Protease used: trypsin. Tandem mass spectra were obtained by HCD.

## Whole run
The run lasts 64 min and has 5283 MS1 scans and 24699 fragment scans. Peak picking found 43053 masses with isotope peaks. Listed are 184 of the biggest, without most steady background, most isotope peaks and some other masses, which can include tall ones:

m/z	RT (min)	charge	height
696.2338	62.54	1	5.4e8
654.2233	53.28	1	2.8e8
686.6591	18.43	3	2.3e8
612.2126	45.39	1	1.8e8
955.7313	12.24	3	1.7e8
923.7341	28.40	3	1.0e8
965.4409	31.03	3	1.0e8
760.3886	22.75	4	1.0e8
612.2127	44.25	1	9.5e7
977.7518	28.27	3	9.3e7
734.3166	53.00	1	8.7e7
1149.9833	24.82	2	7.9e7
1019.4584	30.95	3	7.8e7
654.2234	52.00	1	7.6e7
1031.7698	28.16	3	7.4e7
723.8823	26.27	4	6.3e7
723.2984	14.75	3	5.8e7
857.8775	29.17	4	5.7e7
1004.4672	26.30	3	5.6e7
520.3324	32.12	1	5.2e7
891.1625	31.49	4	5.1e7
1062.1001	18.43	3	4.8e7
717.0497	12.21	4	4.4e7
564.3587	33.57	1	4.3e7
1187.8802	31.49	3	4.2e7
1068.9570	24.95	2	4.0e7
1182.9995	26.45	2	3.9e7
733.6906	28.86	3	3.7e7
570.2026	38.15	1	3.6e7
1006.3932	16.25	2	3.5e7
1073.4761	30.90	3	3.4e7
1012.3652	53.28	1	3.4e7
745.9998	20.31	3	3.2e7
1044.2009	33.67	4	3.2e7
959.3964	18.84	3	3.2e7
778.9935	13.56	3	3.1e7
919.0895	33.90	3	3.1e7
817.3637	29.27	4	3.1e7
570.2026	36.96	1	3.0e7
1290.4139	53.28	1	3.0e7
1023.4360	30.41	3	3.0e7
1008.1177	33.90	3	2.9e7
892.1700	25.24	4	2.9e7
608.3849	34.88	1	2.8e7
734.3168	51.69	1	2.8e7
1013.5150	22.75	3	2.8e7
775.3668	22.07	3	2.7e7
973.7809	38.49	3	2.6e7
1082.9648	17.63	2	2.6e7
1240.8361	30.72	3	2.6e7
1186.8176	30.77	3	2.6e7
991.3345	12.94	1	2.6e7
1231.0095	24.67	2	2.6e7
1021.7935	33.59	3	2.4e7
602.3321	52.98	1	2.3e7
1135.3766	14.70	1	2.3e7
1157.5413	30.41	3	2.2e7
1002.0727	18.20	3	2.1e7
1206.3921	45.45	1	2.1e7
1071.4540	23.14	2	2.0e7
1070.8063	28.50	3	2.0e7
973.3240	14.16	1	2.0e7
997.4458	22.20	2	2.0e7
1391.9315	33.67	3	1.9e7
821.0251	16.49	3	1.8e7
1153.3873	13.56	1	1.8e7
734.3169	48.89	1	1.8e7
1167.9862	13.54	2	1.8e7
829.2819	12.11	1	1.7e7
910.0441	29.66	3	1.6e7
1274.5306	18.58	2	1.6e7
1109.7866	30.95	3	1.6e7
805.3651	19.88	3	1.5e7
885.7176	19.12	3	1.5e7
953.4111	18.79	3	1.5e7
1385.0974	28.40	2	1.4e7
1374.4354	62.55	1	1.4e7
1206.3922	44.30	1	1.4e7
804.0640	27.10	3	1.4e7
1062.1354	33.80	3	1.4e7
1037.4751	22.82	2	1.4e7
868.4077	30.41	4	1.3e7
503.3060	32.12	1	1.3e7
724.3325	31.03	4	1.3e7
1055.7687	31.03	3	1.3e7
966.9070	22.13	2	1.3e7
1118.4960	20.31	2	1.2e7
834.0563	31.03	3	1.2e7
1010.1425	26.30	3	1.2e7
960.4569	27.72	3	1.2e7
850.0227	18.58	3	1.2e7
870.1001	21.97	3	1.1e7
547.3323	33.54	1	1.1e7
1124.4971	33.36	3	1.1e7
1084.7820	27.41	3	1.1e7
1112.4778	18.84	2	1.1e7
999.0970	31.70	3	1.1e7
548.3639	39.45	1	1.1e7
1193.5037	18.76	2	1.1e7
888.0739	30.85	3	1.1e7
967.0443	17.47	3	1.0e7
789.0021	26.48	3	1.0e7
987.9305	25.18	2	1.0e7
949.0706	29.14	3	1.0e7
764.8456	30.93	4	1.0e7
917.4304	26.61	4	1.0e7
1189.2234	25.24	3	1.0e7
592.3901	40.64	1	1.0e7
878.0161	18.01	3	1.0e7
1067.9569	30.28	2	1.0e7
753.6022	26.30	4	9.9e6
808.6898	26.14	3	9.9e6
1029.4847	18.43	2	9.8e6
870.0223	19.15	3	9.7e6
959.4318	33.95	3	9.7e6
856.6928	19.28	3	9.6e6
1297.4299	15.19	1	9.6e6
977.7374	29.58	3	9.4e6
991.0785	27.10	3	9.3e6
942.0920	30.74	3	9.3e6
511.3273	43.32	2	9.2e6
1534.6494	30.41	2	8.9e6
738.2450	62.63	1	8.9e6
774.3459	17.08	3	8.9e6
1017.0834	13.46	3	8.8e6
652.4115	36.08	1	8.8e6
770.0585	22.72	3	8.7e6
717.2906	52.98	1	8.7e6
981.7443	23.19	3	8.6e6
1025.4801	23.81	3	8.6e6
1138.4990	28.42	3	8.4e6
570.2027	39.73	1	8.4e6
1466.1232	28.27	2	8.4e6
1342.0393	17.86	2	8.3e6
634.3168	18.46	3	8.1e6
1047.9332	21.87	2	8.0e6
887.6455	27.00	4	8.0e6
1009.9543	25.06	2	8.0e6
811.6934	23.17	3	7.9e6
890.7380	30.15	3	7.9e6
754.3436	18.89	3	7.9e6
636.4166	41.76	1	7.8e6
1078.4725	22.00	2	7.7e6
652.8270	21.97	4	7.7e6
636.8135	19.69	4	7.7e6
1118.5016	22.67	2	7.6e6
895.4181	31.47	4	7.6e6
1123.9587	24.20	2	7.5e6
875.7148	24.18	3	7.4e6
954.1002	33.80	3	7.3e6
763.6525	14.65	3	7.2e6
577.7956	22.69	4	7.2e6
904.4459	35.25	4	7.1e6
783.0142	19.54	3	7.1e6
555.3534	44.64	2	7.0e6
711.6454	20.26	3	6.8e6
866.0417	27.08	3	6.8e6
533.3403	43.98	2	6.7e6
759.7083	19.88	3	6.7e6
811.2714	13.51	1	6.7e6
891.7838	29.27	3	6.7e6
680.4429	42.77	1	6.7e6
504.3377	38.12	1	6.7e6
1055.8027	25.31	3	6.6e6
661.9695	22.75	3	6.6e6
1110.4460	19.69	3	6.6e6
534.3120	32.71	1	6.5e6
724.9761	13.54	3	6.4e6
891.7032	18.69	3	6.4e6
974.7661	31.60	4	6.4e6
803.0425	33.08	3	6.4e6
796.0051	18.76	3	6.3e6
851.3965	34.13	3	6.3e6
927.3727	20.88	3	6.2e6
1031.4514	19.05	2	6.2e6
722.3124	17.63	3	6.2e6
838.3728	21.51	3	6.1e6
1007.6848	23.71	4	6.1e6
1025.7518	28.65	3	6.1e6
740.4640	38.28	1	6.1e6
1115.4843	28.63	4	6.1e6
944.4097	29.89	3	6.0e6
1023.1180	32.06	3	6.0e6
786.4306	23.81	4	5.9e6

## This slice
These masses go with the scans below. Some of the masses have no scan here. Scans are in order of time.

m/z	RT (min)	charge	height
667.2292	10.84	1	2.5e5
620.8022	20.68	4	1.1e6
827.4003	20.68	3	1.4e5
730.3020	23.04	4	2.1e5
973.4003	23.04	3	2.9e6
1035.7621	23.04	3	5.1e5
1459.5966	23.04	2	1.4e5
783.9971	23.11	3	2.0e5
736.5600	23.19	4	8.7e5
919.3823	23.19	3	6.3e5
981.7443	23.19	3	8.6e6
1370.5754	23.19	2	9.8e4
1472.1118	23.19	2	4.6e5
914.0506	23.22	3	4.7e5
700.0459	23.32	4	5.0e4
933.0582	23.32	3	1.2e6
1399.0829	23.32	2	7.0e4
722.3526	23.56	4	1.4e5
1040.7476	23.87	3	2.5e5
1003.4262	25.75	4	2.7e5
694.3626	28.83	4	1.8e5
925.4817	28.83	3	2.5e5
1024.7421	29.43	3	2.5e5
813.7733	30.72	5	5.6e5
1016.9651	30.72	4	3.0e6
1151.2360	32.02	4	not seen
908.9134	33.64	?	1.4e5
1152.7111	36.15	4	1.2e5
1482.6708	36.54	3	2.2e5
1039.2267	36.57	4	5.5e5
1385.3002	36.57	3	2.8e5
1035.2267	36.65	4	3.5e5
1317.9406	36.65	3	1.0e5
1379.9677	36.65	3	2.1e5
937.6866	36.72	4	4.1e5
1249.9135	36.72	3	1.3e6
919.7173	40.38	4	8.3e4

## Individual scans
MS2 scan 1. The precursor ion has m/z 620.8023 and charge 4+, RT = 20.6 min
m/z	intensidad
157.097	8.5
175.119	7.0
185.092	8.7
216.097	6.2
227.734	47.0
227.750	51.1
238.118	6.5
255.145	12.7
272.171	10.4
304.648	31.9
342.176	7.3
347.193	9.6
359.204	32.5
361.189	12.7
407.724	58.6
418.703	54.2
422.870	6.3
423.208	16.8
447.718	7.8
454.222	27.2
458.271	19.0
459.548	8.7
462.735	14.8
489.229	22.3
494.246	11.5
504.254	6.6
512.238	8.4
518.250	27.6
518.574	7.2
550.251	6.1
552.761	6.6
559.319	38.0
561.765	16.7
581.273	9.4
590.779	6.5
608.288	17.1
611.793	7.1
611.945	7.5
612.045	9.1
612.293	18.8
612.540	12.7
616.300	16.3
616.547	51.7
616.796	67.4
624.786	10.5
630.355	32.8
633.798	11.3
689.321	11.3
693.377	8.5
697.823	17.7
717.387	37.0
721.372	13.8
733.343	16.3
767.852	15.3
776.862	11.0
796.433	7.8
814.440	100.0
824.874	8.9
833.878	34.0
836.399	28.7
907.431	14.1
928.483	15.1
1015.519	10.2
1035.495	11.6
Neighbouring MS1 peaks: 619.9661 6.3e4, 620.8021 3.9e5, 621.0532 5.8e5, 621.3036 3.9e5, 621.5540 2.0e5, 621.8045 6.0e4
Sequence: REHANIDAQSGSQASNPSATVSPR
Probability correct: 0.99
Fragment ions:
157.097 internal PS-CO
175.119 y1
185.092 internal PS
216.097 internal QS
255.145 y2-NH3
272.171 y2
304.648 b5^2
342.176 y3-NH3
359.204 y3
361.189 b6^2
407.724 y8^2
418.703 b7^2
423.208 b3
454.222 b8^2
458.271 y4
489.229 b14^3
494.246 b4
518.250 b9^2
552.761 b10-H2O^2
559.319 y5
561.765 b10^2
581.273 b11-H2O^2
608.288 b5
616.300 prec-H2O^4
616.547 prec-NH3^4
616.796 prec-NH3^4 iso1
624.786 b12-H2O^2
630.355 y6
633.798 b12^2
693.377 a6
697.823 b13^2
717.387 y7
721.372 b6
733.343 b14^2
767.852 b15-H2O^2
776.862 b15^2
796.433 y8-H2O
814.440 y8
824.874 b16-H2O^2
833.878 b16^2
836.399 b7
907.431 b8
928.483 y9
1015.519 y10
1035.495 b9

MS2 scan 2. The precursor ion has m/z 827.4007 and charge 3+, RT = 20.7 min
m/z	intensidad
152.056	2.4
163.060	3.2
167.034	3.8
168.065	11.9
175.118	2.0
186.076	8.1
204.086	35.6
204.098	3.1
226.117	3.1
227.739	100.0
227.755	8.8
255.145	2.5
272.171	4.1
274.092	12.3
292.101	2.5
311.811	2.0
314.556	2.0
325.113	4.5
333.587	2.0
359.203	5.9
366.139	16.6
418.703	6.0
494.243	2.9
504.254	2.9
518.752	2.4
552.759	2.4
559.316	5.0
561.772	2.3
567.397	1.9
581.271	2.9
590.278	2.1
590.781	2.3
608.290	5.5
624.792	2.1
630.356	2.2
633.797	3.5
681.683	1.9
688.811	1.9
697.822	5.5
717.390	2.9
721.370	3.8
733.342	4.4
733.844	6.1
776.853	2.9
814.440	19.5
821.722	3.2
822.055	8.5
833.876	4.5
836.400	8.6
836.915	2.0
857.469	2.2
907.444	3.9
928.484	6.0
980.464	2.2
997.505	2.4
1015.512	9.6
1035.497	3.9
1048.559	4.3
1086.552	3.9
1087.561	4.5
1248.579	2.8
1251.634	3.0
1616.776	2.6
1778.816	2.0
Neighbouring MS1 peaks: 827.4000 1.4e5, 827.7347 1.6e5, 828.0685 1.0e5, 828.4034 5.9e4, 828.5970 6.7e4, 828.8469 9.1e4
Same neutral mass as scan 1, in a different charge state and at about the same time. Shared peaks include that scan's y2, y3, y5, y6, y7, y8, y9 and y10.
Sequence: REHANIDAQSGSQASNPSATVSPR
Probability correct: 0.99
Fragment ions:
175.118 y1
255.145 y2-NH3
272.171 y2
359.203 y3
418.703 b7^2
494.243 b4
552.759 b10-H2O^2
559.316 y5
561.772 b10^2
581.271 b11-H2O^2
590.278 b11^2
590.781 b11^2 iso1
608.290 b5
624.792 b12-H2O^2
630.356 y6
633.797 b12^2
688.811 b13-H2O^2
697.822 b13^2
717.390 y7
721.370 b6
733.342 b14^2
733.844 b14^2 iso1
776.853 b15^2
814.440 y8
821.722 prec-NH3^3
822.055 prec-NH3^3 iso1
833.876 b16^2
836.400 b7
907.444 b8
928.484 y9
997.505 y10-H2O
1015.512 y10
1035.497 b9
1086.552 y11
1087.561 y11 iso1
1248.579 b12-H2O

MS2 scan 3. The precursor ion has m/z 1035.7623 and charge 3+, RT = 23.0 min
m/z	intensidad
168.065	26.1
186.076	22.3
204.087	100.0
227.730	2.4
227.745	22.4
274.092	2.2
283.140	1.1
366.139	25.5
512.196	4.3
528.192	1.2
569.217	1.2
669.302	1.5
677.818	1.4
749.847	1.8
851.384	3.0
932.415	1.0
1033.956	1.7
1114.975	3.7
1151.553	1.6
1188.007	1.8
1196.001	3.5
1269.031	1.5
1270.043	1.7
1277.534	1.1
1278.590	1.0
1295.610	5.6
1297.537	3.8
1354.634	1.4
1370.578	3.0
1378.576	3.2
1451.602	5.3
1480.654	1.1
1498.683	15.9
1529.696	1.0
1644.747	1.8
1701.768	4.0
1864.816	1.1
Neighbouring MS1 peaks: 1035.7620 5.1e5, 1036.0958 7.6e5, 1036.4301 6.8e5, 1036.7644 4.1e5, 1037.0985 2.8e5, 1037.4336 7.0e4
Sequence: unidentified

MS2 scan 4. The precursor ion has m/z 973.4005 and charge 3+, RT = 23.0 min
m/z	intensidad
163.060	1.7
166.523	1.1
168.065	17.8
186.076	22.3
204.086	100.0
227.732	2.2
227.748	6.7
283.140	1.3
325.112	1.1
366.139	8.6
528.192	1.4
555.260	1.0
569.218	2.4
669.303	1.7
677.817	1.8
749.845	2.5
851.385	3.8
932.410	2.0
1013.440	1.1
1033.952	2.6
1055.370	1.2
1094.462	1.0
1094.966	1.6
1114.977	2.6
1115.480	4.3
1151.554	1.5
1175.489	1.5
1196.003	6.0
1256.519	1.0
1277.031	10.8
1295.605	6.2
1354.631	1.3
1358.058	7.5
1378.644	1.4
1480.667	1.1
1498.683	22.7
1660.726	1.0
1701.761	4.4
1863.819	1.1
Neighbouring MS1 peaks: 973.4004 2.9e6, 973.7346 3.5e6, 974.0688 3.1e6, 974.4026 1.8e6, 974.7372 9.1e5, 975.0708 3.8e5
Sequence: GSPGQTVN(HexNAc4Hex5)FTC(cam)K
Probability correct: 0.90
Fragment ions:
168.065 HexNAc-2H2O oxonium
186.076 HexNAc-H2O oxonium
204.086 HexNAc oxonium
283.140 internal PGQ
366.139 HexHexNAc oxonium
528.192 Hex2HexNAc oxonium
555.260 y4
669.303 y5
749.845 Y1^2
851.385 Y2^2
932.410 Y3^2
1013.440 Y4^2
1094.462 Y5^2
1094.966 Y5^2 iso1
1151.554 y10
1295.605 Y0
1498.683 Y1
1701.761 Y2
1863.819 Y3

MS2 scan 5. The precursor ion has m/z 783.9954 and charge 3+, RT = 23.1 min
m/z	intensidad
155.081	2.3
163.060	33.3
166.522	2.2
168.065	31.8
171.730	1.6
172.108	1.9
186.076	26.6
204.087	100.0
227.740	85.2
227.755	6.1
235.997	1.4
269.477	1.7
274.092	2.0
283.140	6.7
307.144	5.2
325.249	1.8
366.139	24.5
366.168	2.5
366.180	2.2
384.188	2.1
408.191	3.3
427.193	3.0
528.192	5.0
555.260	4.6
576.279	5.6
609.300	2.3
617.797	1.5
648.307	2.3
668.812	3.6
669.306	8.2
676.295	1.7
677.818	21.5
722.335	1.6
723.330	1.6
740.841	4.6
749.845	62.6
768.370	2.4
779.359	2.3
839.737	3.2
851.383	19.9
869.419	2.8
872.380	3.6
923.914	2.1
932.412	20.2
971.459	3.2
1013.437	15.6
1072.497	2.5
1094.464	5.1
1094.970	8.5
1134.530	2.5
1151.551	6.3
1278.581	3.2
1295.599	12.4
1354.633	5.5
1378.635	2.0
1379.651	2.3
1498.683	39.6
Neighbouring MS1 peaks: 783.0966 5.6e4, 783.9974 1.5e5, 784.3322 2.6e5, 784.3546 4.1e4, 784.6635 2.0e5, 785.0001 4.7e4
Sequence: GSPGQTVN(HexNAc2Hex4)FTC(cam)K
Probability correct: 0.90
Fragment ions:
155.081 internal PG
168.065 HexNAc-2H2O oxonium
186.076 HexNAc-H2O oxonium
204.087 HexNAc oxonium
283.140 internal PGQ
307.144 y2
366.139 HexHexNAc oxonium
384.188 internal PGQT
408.191 y3
427.193 b5
528.192 Hex2HexNAc oxonium
555.260 y4
576.279 y10^2
609.300 b7-H2O
648.307 Y0^2
669.306 y5
749.845 Y1^2
768.370 y6
851.383 Y2^2
869.419 y7
932.412 Y3^2
971.459 b10-H2O
1013.437 Y4^2
1094.464 Y5^2
1094.970 Y5^2 iso1
1134.530 y10-NH3
1151.551 y10
1295.599 Y0
1498.683 Y1

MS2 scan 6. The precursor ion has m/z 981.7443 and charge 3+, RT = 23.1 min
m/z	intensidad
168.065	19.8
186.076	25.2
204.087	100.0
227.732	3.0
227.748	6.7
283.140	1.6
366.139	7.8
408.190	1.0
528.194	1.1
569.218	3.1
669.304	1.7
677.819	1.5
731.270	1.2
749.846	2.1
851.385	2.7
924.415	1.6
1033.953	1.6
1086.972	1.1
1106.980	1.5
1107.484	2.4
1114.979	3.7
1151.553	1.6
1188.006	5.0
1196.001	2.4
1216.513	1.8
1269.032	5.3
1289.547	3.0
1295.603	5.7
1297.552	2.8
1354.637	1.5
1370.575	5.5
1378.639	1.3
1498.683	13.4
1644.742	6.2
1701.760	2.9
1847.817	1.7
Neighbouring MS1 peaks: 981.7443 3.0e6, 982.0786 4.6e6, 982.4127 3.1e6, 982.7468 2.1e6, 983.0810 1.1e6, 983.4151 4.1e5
Sequence: GSPGQTVN(HexNAc5Hex3Fuc1)FTC(cam)K
Probability correct: 0.90
Fragment ions:
168.065 HexNAc-2H2O oxonium
186.076 HexNAc-H2O oxonium
204.087 HexNAc oxonium
283.140 internal PGQ
366.139 HexHexNAc oxonium
408.190 y3
528.194 Hex2HexNAc oxonium
669.304 y5
749.846 Y1^2
851.385 Y2^2
924.415 Y2+Fuc^2
1151.553 y10
1295.603 Y0
1498.683 Y1
1644.742 Y1+Fuc
1701.760 Y2
1847.817 Y2+Fuc

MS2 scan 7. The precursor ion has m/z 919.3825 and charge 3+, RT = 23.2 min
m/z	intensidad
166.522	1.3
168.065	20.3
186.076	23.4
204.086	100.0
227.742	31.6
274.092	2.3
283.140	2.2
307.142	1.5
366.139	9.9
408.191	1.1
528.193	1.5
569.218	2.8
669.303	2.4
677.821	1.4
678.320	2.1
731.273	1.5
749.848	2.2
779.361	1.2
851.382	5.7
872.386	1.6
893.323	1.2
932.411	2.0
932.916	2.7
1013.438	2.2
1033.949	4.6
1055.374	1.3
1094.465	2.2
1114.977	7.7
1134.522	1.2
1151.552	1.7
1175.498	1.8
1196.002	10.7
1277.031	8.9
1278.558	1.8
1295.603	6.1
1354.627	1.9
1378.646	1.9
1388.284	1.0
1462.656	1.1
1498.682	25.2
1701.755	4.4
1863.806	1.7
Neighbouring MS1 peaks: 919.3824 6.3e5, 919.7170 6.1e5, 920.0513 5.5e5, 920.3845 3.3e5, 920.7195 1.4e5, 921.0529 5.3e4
Sequence: GSPGQTVN(HexNAc4Hex4)FTC(cam)K
Probability correct: 0.90
Fragment ions:
168.065 HexNAc-2H2O oxonium
186.076 HexNAc-H2O oxonium
204.086 HexNAc oxonium
283.140 internal PGQ
307.142 y2
366.139 HexHexNAc oxonium
408.191 y3
528.193 Hex2HexNAc oxonium
669.303 y5
749.848 Y1^2
851.382 Y2^2
932.411 Y3^2
932.916 Y3^2 iso1
1013.438 Y4^2
1094.465 Y5^2
1134.522 y10-NH3
1151.552 y10
1295.603 Y0
1498.682 Y1
1701.755 Y2
1863.806 Y3

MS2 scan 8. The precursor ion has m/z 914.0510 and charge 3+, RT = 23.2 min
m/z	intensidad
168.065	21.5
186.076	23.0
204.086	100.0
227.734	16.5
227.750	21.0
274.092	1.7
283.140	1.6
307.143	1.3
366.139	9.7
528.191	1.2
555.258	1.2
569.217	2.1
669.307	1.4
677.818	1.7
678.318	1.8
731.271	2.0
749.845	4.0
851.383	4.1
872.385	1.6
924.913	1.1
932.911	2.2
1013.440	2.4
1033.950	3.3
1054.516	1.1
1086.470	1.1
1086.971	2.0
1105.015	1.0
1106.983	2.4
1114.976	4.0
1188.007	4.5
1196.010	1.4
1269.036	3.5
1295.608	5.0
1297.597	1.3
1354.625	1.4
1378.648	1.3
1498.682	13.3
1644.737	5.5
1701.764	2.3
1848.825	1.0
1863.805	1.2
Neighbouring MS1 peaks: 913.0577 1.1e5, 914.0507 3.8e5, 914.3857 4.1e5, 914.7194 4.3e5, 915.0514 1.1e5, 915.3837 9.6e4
Sequence: GSPGQTVN(HexNAc4Hex3Fuc1)FTC(cam)K
Probability correct: 0.90
Fragment ions:
168.065 HexNAc-2H2O oxonium
186.076 HexNAc-H2O oxonium
204.086 HexNAc oxonium
283.140 internal PGQ
307.143 y2
366.139 HexHexNAc oxonium
528.191 Hex2HexNAc oxonium
555.258 y4
669.307 y5
749.845 Y1^2
851.383 Y2^2
1013.440 Y4^2
1054.516 y9
1295.608 Y0
1498.682 Y1
1644.737 Y1+Fuc
1701.764 Y2
1863.805 Y3

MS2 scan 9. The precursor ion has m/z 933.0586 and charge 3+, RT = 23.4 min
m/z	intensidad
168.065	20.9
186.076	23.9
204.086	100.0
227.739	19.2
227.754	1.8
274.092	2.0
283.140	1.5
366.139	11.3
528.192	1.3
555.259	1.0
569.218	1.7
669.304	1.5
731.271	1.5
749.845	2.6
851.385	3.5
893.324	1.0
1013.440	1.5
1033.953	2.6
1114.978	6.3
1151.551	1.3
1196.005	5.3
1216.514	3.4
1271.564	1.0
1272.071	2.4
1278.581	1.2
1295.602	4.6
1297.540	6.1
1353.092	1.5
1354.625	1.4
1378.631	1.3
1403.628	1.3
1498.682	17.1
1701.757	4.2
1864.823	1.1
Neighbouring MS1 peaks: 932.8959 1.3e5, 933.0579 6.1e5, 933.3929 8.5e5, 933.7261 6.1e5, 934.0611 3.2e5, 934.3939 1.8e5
Sequence: GSPGQTVN(HexNAc5Hex3)FTC(cam)K
Probability correct: 0.90
Fragment ions:
168.065 HexNAc-2H2O oxonium
186.076 HexNAc-H2O oxonium
204.086 HexNAc oxonium
283.140 internal PGQ
366.139 HexHexNAc oxonium
528.192 Hex2HexNAc oxonium
555.259 y4
669.304 y5
749.845 Y1^2
851.385 Y2^2
1013.440 Y4^2
1151.551 y10
1295.602 Y0
1498.682 Y1
1701.757 Y2

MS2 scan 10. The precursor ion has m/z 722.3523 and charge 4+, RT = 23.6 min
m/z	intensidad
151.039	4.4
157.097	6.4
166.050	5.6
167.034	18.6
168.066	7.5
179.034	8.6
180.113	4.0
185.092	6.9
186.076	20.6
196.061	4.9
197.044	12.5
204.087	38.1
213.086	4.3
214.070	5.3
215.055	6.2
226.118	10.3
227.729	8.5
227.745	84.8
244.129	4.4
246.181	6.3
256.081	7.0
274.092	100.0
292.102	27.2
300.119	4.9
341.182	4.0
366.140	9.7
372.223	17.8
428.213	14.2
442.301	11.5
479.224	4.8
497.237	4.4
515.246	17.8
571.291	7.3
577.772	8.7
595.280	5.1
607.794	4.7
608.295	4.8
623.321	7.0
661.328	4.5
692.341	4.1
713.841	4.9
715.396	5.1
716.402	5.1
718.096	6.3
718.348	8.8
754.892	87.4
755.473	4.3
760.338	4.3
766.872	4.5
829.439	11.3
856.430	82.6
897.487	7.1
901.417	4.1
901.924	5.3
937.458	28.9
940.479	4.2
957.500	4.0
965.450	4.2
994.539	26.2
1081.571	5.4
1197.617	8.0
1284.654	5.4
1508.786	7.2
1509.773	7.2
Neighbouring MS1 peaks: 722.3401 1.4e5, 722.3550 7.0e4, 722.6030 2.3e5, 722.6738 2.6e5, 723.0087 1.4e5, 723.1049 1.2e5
Sequence: EQDAKPPHSELPASDQAQQNGSEPVVK
Probability correct: 0.90
Fragment ions:
246.181 y2
442.301 y4
607.794 b11-H2O^2
608.295 b11-H2O^2 iso1
715.396 y7
718.096 prec-NH3^4
718.348 prec-NH3^4 iso1
829.439 y8
901.417 b17^2
901.924 b17^2 iso1
940.479 y9-NH3
957.500 y9
965.450 b18^2
1284.654 y12

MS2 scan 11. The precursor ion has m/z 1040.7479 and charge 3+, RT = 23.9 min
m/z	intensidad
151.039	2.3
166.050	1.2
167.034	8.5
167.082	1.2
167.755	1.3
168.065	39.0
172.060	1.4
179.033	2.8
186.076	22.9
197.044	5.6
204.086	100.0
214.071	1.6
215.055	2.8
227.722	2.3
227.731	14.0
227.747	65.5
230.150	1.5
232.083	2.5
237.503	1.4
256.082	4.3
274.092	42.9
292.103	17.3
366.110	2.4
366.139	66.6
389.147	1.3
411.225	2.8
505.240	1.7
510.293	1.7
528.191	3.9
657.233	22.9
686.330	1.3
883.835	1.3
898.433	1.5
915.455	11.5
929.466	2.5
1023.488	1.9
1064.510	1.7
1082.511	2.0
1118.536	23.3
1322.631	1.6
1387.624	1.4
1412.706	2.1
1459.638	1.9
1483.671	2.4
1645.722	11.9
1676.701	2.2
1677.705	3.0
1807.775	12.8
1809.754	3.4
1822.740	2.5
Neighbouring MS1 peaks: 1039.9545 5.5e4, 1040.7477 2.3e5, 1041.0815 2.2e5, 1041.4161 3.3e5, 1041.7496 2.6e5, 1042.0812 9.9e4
Sequence: N(HexNAc4Hex5NeuAc2)GSFVYTK
Probability correct: 0.90
Fragment ions:
168.065 HexNAc-2H2O oxonium
186.076 HexNAc-H2O oxonium
204.086 HexNAc oxonium
230.150 y2-H2O
274.092 NeuAc-H2O oxonium
292.103 NeuAc oxonium
366.139 HexHexNAc oxonium
389.147 b4-NH3
411.225 y3
505.240 b5
510.293 y4
528.191 Hex2HexNAc oxonium
657.233 HexHexNAcNeuAc oxonium
915.455 Y0
1118.536 Y1
1483.671 Y3
1645.722 Y4
1807.775 Y5

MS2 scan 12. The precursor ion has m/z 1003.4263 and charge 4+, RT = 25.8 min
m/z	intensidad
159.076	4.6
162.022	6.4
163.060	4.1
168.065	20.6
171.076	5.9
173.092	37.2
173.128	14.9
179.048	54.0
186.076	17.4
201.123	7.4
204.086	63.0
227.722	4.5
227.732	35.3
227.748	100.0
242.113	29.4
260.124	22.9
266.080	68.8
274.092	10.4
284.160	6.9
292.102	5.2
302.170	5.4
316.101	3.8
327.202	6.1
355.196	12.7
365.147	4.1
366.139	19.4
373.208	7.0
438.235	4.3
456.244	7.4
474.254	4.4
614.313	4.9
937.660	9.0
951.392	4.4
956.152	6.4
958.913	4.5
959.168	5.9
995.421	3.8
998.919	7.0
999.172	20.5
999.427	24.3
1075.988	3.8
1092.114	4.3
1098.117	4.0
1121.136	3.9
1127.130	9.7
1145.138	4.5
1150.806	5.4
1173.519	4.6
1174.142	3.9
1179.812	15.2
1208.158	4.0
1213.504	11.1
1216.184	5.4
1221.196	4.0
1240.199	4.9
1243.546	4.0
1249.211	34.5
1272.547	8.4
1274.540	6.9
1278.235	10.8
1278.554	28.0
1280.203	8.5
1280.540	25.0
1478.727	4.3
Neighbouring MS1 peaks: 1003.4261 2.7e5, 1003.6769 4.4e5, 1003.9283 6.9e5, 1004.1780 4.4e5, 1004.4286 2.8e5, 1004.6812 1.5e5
Sequence: TASLTSASSVDGSRPQPC(cam)THSDSSEGM(ox)GQVNHTMEVSC(cam)
Probability correct: 0.55
Lower-ranked matches: TASLTSASSVDGSRPQPC(cam)THSDSSEGMGQVNHTM(ox)EVSC(cam), 0.35
Fragment ions (first sequence):
159.076 internal AS
173.092 b2
173.128 internal SL-CO
179.048 y1
201.123 internal SL
242.113 b3-H2O
260.124 b3
266.080 y2
284.160 internal SLT-H2O
302.170 internal SLT
355.196 b4-H2O
365.147 y3
373.208 b4
456.244 b5-H2O
474.254 b5
614.313 b7-H2O
998.919 prec-H2O^4
999.172 prec-NH3^4
999.427 prec-NH3^4 iso1
1098.117 y30^3
1127.130 y31^3
1150.806 y32^3
1179.812 y33^3
1213.504 y34^3
1216.184 b35^3
1249.211 b36^3
1280.203 y36^3
1280.540 y36^3 iso1

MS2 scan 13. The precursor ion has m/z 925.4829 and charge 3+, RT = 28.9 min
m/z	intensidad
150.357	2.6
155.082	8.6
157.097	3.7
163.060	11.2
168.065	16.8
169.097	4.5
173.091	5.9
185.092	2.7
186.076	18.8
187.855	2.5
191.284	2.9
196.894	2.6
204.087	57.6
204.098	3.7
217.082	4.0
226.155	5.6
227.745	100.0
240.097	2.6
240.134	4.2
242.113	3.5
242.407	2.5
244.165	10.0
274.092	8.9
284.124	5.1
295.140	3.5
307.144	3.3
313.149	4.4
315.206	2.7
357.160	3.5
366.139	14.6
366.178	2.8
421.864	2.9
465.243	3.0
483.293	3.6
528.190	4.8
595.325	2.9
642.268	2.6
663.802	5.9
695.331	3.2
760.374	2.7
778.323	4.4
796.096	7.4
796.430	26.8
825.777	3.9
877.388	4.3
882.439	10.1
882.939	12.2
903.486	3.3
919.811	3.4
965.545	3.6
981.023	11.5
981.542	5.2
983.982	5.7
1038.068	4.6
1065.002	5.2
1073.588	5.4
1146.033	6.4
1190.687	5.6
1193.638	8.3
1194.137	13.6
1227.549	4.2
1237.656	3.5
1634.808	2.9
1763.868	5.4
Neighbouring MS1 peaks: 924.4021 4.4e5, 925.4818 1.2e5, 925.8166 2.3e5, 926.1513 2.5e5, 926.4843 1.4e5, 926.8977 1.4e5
Sequence: ATESPGSALGVQDTQAAPKPGLSQPAAPK
Probability correct: 0.90
Fragment ions:
155.082 b2-H2O
173.091 b2
226.155 y2-H2O
244.165 y2
284.124 b3-H2O
315.206 y3
483.293 y5
919.811 prec-NH3^3
965.545 y10
981.023 y20^2
1190.687 y12
1193.638 y25^2
1194.137 y25^2 iso1

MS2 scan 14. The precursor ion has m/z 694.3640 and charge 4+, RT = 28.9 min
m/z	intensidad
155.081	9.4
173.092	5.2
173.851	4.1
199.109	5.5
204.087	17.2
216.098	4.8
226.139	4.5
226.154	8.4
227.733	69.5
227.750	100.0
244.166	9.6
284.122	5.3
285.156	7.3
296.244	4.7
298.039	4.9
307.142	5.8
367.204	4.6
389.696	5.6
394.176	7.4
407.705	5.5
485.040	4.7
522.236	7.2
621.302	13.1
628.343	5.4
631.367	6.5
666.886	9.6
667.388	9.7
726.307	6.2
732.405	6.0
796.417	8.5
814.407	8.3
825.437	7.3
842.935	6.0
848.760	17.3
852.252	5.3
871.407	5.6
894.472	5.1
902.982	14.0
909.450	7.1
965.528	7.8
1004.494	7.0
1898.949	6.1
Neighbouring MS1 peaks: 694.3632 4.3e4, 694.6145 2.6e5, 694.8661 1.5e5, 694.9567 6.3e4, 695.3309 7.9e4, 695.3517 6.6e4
The same neutral mass as scan 13, at another charge and at about the same time. Shared peaks include scan 13's b2, y2 and y10.
Sequence: ATESPGSALGVQDTQAAPKPGLSQPAAPK
Probability correct: 0.90
Fragment ions:
155.081 b2-H2O
173.092 b2
226.154 y2-H2O
244.166 y2
284.122 b3-H2O
631.367 y13^2
666.886 y14^2
667.388 y14^2 iso1
814.407 b9
871.407 b10
894.472 y18-NH3^2
902.982 y18^2
965.528 y10

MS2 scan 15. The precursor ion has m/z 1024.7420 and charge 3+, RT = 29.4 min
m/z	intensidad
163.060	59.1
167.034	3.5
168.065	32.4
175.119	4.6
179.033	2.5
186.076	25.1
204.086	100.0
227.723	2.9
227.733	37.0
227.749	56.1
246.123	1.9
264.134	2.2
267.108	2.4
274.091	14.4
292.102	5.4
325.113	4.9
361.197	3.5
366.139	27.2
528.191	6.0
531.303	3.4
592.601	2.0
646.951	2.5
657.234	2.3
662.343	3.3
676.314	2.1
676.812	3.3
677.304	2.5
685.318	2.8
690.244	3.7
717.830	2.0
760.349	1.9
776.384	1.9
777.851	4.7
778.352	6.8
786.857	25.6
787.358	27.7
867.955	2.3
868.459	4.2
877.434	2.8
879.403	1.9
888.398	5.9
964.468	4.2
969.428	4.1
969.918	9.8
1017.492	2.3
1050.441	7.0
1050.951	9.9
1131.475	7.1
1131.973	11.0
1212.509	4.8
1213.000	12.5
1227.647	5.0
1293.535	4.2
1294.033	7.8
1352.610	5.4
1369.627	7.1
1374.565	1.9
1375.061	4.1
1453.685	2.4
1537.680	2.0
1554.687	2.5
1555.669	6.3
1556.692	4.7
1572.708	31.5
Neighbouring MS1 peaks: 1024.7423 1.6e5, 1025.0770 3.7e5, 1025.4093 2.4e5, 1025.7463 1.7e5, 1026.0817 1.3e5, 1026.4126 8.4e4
Sequence: QYNSTNMGLWR, glycosylated (about 1703 Da of glycan, composition uncertain)
Probability correct: 0.90
Fragment ions:
168.065 HexNAc-2H2O oxonium
175.119 y1
186.076 HexNAc-H2O oxonium
204.086 HexNAc oxonium
264.134 a2
361.197 y2
366.139 HexHexNAc oxonium
528.191 Hex2HexNAc oxonium
531.303 y4
592.601 Y2^3
662.343 y5
685.318 Y0^2
776.384 y6
786.857 Y1^2
787.358 Y1^2 iso1
877.434 y7
888.398 Y2^2
964.468 y8
969.428 Y3^2
1050.441 Y4^2
1050.951 Y4^2 iso1
1131.475 Y5^2
1131.973 Y5^2 iso1
1369.627 Y0
1572.708 Y1

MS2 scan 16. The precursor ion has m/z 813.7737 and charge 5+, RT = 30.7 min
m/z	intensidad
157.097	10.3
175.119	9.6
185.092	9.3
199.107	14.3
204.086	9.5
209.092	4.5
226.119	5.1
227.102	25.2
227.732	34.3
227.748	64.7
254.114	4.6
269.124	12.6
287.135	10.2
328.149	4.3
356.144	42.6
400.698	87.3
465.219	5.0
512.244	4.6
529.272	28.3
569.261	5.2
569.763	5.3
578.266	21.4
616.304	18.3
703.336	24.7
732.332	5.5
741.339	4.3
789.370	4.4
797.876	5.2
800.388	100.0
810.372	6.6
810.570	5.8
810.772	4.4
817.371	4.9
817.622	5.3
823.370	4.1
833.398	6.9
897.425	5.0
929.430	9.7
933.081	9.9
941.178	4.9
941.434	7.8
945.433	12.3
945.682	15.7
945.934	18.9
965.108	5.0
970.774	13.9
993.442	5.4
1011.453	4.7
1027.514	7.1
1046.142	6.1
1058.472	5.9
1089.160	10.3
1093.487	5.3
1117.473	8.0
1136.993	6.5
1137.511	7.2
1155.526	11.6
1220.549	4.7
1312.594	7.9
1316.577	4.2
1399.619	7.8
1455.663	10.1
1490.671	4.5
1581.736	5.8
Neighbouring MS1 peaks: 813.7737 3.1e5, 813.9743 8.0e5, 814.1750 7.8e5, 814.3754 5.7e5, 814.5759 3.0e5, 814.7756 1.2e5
Sequence: ASQPSPPAHEAGYSTLAQSYTSDHPSELPEEPSSPQER
Probability correct: 0.90
Fragment ions:
157.097 internal PS-CO
175.119 y1
185.092 internal PS
199.107 internal PE-CO
209.092 internal PE-H2O
226.119 internal QP
227.102 internal PE
269.124 b3-H2O
287.135 b3
356.144 internal PEE
400.698 y7^2
465.219 y8^2
512.244 y4-NH3
529.272 y4
569.261 y10-H2O^2
569.763 y10-H2O^2 iso1
578.266 y10^2
616.304 y5
703.336 y6
732.332 b15-H2O^2
741.339 b15^2
789.370 b16-NH3^2
797.876 b16^2
800.388 y7
810.372 prec-NH3^5
810.570 prec-NH3^5 iso1
810.772 prec-NH3^5 iso2
833.398 b17^2
897.425 b18^2
929.430 y8
933.081 b27^3
970.774 b28^3
1011.453 y18^2
1046.142 b30^3
1058.472 y9
1089.160 b31^3
1137.511 y10-H2O
1155.526 y10
1455.663 b28^2
1581.736 y14

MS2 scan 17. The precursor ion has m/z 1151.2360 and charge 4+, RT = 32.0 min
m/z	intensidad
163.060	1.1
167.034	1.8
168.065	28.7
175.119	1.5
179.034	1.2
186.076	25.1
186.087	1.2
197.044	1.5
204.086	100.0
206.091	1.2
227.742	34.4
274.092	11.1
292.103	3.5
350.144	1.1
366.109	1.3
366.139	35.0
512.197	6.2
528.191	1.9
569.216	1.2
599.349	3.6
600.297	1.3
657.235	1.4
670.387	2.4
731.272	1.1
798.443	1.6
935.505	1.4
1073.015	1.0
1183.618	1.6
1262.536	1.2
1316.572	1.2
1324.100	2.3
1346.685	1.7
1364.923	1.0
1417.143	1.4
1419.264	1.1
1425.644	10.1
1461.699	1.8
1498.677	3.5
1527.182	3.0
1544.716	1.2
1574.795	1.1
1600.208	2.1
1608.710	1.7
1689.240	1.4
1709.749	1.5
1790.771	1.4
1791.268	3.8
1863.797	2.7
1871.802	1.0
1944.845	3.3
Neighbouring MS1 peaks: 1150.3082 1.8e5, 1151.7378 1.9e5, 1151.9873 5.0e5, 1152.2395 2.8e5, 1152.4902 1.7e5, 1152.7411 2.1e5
Sequence: ANDSDQGANAEIDYTFHQAPEVVR plus an N-glycan near 1955 Da; its composition is open
Probability correct: 0.90
Fragment ions:
168.065 HexNAc-2H2O oxonium
175.119 y1
186.076 HexNAc-H2O oxonium
186.087 b2
204.086 HexNAc oxonium
274.092 NeuAc-H2O oxonium
292.103 NeuAc oxonium
366.139 HexHexNAc oxonium
528.191 Hex2HexNAc oxonium
599.349 y5
657.235 HexHexNAcNeuAc oxonium
670.387 y6
798.443 y7
935.505 y8
1073.015 y19^2
1183.618 y10
1324.100 Y0^2
1346.685 y11
1425.644 Y1^2
1461.699 y12
1527.182 Y2^2
1574.795 y13
1689.240 Y4^2

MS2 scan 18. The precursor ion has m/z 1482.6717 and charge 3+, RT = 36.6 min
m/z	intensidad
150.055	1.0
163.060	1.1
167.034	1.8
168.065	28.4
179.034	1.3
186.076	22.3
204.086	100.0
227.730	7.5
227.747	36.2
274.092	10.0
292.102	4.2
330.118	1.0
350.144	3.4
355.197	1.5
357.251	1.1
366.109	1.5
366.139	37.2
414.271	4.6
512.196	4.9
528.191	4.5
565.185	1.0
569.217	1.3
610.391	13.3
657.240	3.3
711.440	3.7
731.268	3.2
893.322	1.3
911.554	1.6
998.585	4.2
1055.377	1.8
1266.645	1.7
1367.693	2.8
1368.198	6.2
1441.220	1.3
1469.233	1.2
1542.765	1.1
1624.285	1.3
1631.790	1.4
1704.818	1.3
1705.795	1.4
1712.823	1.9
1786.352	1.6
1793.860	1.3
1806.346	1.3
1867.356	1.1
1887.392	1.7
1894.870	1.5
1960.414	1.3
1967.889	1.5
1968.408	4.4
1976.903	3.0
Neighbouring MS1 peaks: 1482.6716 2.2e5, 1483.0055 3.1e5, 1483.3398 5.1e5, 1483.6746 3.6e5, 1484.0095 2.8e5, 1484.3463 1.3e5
Sequence: SVSVAAGDSATLNC(cam)TVSSLTPVGPIK carrying about 1915 Da of N-glycan of unsettled composition
Probability correct: 0.90
Fragment ions:
168.065 HexNAc-2H2O oxonium
186.076 HexNAc-H2O oxonium
204.086 HexNAc oxonium
355.197 b4-H2O
357.251 y3
366.139 HexHexNAc oxonium
414.271 y4
512.196 HexHexNAcFuc oxonium
528.191 Hex2HexNAc oxonium
610.391 y6
711.440 y7
911.554 y9
998.585 y10
1367.693 Y1^2
1368.198 Y1^2 iso1
1469.233 Y2^2

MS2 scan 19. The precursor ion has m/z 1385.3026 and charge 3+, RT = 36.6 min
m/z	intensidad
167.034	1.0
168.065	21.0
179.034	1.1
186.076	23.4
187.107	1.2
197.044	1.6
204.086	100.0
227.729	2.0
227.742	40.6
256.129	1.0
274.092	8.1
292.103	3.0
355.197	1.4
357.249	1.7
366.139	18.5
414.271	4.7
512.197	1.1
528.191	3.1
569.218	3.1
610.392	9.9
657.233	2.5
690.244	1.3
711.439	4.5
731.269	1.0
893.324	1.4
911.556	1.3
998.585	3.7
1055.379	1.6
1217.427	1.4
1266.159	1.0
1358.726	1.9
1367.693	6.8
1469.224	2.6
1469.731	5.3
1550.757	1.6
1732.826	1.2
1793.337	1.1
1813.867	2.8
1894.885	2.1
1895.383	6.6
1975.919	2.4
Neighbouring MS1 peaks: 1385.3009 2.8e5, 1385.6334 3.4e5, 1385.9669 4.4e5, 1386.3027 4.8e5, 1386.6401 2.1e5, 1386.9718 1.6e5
Sequence: SVSVAAGDSATLNC(cam)TVSSLTPVGPIK carrying about 1623 Da of N-glycan of unsettled composition
Probability correct: 0.90
Fragment ions:
168.065 HexNAc-2H2O oxonium
186.076 HexNAc-H2O oxonium
187.107 b2
204.086 HexNAc oxonium
256.129 b3-H2O
355.197 b4-H2O
357.249 y3
366.139 HexHexNAc oxonium
414.271 y4
528.191 Hex2HexNAc oxonium
610.392 y6
711.439 y7
911.556 y9
998.585 y10
1266.159 Y0^2
1358.726 y13
1367.693 Y1^2
1469.224 Y2^2
1469.731 Y2^2 iso1

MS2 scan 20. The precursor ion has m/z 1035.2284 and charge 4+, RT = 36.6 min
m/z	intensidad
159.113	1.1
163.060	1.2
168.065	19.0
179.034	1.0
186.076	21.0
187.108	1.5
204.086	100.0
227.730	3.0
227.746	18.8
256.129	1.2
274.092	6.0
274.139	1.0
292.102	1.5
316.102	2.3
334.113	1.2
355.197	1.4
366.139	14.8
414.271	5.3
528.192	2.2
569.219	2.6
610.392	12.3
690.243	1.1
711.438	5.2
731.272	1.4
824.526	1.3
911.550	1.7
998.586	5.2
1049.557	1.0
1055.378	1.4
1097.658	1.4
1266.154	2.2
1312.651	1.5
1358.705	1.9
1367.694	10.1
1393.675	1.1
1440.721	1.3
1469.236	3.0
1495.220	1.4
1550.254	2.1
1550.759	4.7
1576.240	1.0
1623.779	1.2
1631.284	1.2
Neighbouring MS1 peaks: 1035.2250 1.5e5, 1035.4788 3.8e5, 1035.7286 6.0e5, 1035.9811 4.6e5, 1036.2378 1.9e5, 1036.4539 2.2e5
Sequence: SVSVAAGDSATLNC(cam)TVSSLTPVGPIK, glycosylated (about 1607 Da of glycan, composition uncertain)
Probability correct: 0.90
Fragment ions:
159.113 a2
168.065 HexNAc-2H2O oxonium
186.076 HexNAc-H2O oxonium
187.108 b2
204.086 HexNAc oxonium
256.129 b3-H2O
274.139 b3
355.197 b4-H2O
366.139 HexHexNAc oxonium
414.271 y4
528.192 Hex2HexNAc oxonium
610.392 y6
711.438 y7
824.526 y8
911.550 y9
998.586 y10
1097.658 y11
1266.154 Y0^2
1367.694 Y1^2
1440.721 Y1+Fuc^2
1469.236 Y2^2
1550.254 Y3^2
1550.759 Y3^2 iso1
1631.284 Y4^2

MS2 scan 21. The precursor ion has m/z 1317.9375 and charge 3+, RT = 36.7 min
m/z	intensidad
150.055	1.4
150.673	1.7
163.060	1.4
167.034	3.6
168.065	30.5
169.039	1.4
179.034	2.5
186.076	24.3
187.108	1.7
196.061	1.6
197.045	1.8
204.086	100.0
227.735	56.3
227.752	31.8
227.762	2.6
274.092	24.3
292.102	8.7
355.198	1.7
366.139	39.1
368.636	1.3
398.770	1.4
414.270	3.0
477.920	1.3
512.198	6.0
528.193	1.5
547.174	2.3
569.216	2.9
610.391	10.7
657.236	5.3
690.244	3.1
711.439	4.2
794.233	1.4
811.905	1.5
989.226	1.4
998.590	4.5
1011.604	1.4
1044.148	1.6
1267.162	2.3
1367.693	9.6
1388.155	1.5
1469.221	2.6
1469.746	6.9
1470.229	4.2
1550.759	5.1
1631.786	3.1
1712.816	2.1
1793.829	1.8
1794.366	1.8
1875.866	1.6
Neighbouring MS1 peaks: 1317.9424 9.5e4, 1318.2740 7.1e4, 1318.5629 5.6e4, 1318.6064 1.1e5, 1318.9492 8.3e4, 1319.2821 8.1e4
Sequence: SVSVAAGDSATLNC(cam)TVSSLTPVGPIK, glycosylated (about 1419 Da of glycan, composition uncertain), taking the precursor as the M+1 isotope peak
Probability correct: 0.90
Fragment ions:
168.065 HexNAc-2H2O oxonium
186.076 HexNAc-H2O oxonium
187.108 b2
204.086 HexNAc oxonium
355.198 b4-H2O
366.139 HexHexNAc oxonium
414.270 y4
528.193 Hex2HexNAc oxonium
610.391 y6
711.439 y7
998.590 y10
1367.693 Y1^2
1469.221 Y2^2

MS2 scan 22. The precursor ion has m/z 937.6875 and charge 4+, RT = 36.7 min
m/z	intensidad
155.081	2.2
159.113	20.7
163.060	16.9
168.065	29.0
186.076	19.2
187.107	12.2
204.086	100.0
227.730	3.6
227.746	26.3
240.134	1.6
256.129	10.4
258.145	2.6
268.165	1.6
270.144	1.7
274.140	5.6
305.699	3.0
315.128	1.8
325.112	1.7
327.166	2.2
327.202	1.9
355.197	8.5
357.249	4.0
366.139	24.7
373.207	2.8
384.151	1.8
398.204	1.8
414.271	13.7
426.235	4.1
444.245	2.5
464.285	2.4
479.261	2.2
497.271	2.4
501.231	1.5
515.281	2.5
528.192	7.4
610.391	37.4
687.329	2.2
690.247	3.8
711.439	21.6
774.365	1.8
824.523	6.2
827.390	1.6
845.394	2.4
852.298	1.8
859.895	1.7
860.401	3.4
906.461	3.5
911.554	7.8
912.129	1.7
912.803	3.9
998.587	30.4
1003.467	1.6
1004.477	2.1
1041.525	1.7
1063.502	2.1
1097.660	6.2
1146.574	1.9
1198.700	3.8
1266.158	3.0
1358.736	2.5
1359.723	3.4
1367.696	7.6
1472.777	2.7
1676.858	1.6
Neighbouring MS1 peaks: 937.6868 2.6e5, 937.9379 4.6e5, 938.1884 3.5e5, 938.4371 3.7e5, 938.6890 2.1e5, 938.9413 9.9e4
Sequence: SVSVAAGDSATLN(HexNAc2Hex5)C(cam)TVSSLTPVGPIK
Probability correct: 0.90
Fragment ions:
155.081 internal GP
159.113 a2
168.065 HexNAc-2H2O oxonium
186.076 HexNAc-H2O oxonium
187.107 b2
204.086 HexNAc oxonium
240.134 internal SVA-H2O
256.129 b3-H2O
258.145 internal SVA
268.165 internal GPI
274.140 b3
305.699 y6^2
315.128 internal AAGD
355.197 b4-H2O
357.249 y3
366.139 HexHexNAc oxonium
373.207 b4
414.271 y4
426.235 b5-H2O
444.245 b5
464.285 internal PVGPI
497.271 b6-H2O
515.281 b6
528.192 Hex2HexNAc oxonium
610.391 y6
687.329 b8
711.439 y7
774.365 b9
824.523 y8
827.390 b10-H2O
845.394 b10
911.554 y9
912.129 Y1^3
998.587 y10
1041.525 b12-H2O
1097.660 y11
1198.700 y12
1266.158 Y0^2
1358.736 y13
1367.696 Y1^2
1472.777 y14

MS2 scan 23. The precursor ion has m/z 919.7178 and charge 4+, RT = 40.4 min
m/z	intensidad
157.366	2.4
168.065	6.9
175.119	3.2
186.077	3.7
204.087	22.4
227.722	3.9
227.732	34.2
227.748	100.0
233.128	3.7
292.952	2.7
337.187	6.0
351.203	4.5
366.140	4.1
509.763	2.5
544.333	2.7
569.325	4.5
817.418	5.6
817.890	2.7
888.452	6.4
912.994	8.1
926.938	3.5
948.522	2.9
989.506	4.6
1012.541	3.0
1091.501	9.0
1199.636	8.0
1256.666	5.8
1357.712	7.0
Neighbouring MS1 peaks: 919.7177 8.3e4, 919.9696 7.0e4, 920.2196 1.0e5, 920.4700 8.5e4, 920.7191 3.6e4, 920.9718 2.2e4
Sequence: TTAGSYSSPPAAPYSTLQAPALSVTGPITANSEQIAR
Probability correct: 0.90
Fragment ions:
175.119 y1
337.187 internal PPAA
817.418 y7
888.452 y8
912.994 y18^2
948.522 y19^2
989.506 y9
1012.541 y20^2
1091.501 b12
1199.636 y11
1256.666 y12
1357.712 y13

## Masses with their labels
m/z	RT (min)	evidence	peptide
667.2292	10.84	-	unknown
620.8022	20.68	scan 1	REHANIDAQSGSQASNPSATVSPR
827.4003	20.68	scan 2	REHANIDAQSGSQASNPSATVSPR
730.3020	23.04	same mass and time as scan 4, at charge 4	GSPGQTVN(HexNAc4Hex5)FTC(cam)K
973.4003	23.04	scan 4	GSPGQTVN(HexNAc4Hex5)FTC(cam)K
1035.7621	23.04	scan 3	unknown
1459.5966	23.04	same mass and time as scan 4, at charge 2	GSPGQTVN(HexNAc4Hex5)FTC(cam)K
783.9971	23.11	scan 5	GSPGQTVN(HexNAc2Hex4)FTC(cam)K
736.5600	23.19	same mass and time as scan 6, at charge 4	GSPGQTVN(HexNAc5Hex3Fuc1)FTC(cam)K
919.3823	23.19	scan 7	GSPGQTVN(HexNAc4Hex4)FTC(cam)K
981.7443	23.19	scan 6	GSPGQTVN(HexNAc5Hex3Fuc1)FTC(cam)K
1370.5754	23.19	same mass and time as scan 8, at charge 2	GSPGQTVN(HexNAc4Hex3Fuc1)FTC(cam)K
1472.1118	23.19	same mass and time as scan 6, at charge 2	GSPGQTVN(HexNAc5Hex3Fuc1)FTC(cam)K
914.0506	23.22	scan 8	GSPGQTVN(HexNAc4Hex3Fuc1)FTC(cam)K
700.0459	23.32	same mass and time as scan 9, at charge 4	GSPGQTVN(HexNAc5Hex3)FTC(cam)K
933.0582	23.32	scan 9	GSPGQTVN(HexNAc5Hex3)FTC(cam)K
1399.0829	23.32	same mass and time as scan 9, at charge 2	GSPGQTVN(HexNAc5Hex3)FTC(cam)K
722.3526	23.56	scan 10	EQDAKPPHSELPASDQAQQNGSEPVVK
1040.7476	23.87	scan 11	N(HexNAc4Hex5NeuAc2)GSFVYTK
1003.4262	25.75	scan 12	TASLTSASSVDGSRPQPC(cam)THSDSSEGM(ox)GQVNHTMEVSC(cam) (site uncertain)
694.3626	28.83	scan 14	ATESPGSALGVQDTQAAPKPGLSQPAAPK
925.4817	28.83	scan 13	ATESPGSALGVQDTQAAPKPGLSQPAAPK
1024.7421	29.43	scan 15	QYNSTNMGLWR, glycosylated (about 1703 Da of glycan, composition uncertain)
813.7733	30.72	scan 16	ASQPSPPAHEAGYSTLAQSYTSDHPSELPEEPSSPQER
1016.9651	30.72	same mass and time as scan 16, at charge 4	ASQPSPPAHEAGYSTLAQSYTSDHPSELPEEPSSPQER
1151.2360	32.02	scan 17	ANDSDQGANAEIDYTFHQAPEVVR carrying about 1955 Da of N-glycan of unsettled composition
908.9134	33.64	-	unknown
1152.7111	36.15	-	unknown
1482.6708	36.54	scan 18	SVSVAAGDSATLNC(cam)TVSSLTPVGPIK carrying about 1915 Da of N-glycan of unsettled composition
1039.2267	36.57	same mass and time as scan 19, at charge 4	SVSVAAGDSATLNC(cam)TVSSLTPVGPIK, glycosylated (about 1623 Da of glycan, composition uncertain)
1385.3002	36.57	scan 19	SVSVAAGDSATLNC(cam)TVSSLTPVGPIK with an N-glycan of about 1623 Da, composition not settled
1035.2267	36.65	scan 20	SVSVAAGDSATLNC(cam)TVSSLTPVGPIK, glycosylated (about 1607 Da of glycan, composition uncertain)
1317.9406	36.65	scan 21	SVSVAAGDSATLNC(cam)TVSSLTPVGPIK plus an N-glycan near 1419 Da; its composition is open, taking the precursor as the M+1 isotope peak
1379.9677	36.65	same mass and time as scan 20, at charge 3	SVSVAAGDSATLNC(cam)TVSSLTPVGPIK plus an N-glycan near 1607 Da; its composition is open
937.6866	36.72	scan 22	SVSVAAGDSATLN(HexNAc2Hex5)C(cam)TVSSLTPVGPIK
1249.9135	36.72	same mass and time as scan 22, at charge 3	SVSVAAGDSATLN(HexNAc2Hex5)C(cam)TVSSLTPVGPIK
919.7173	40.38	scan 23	TTAGSYSSPPAAPYSTLQAPALSVTGPITANSEQIAR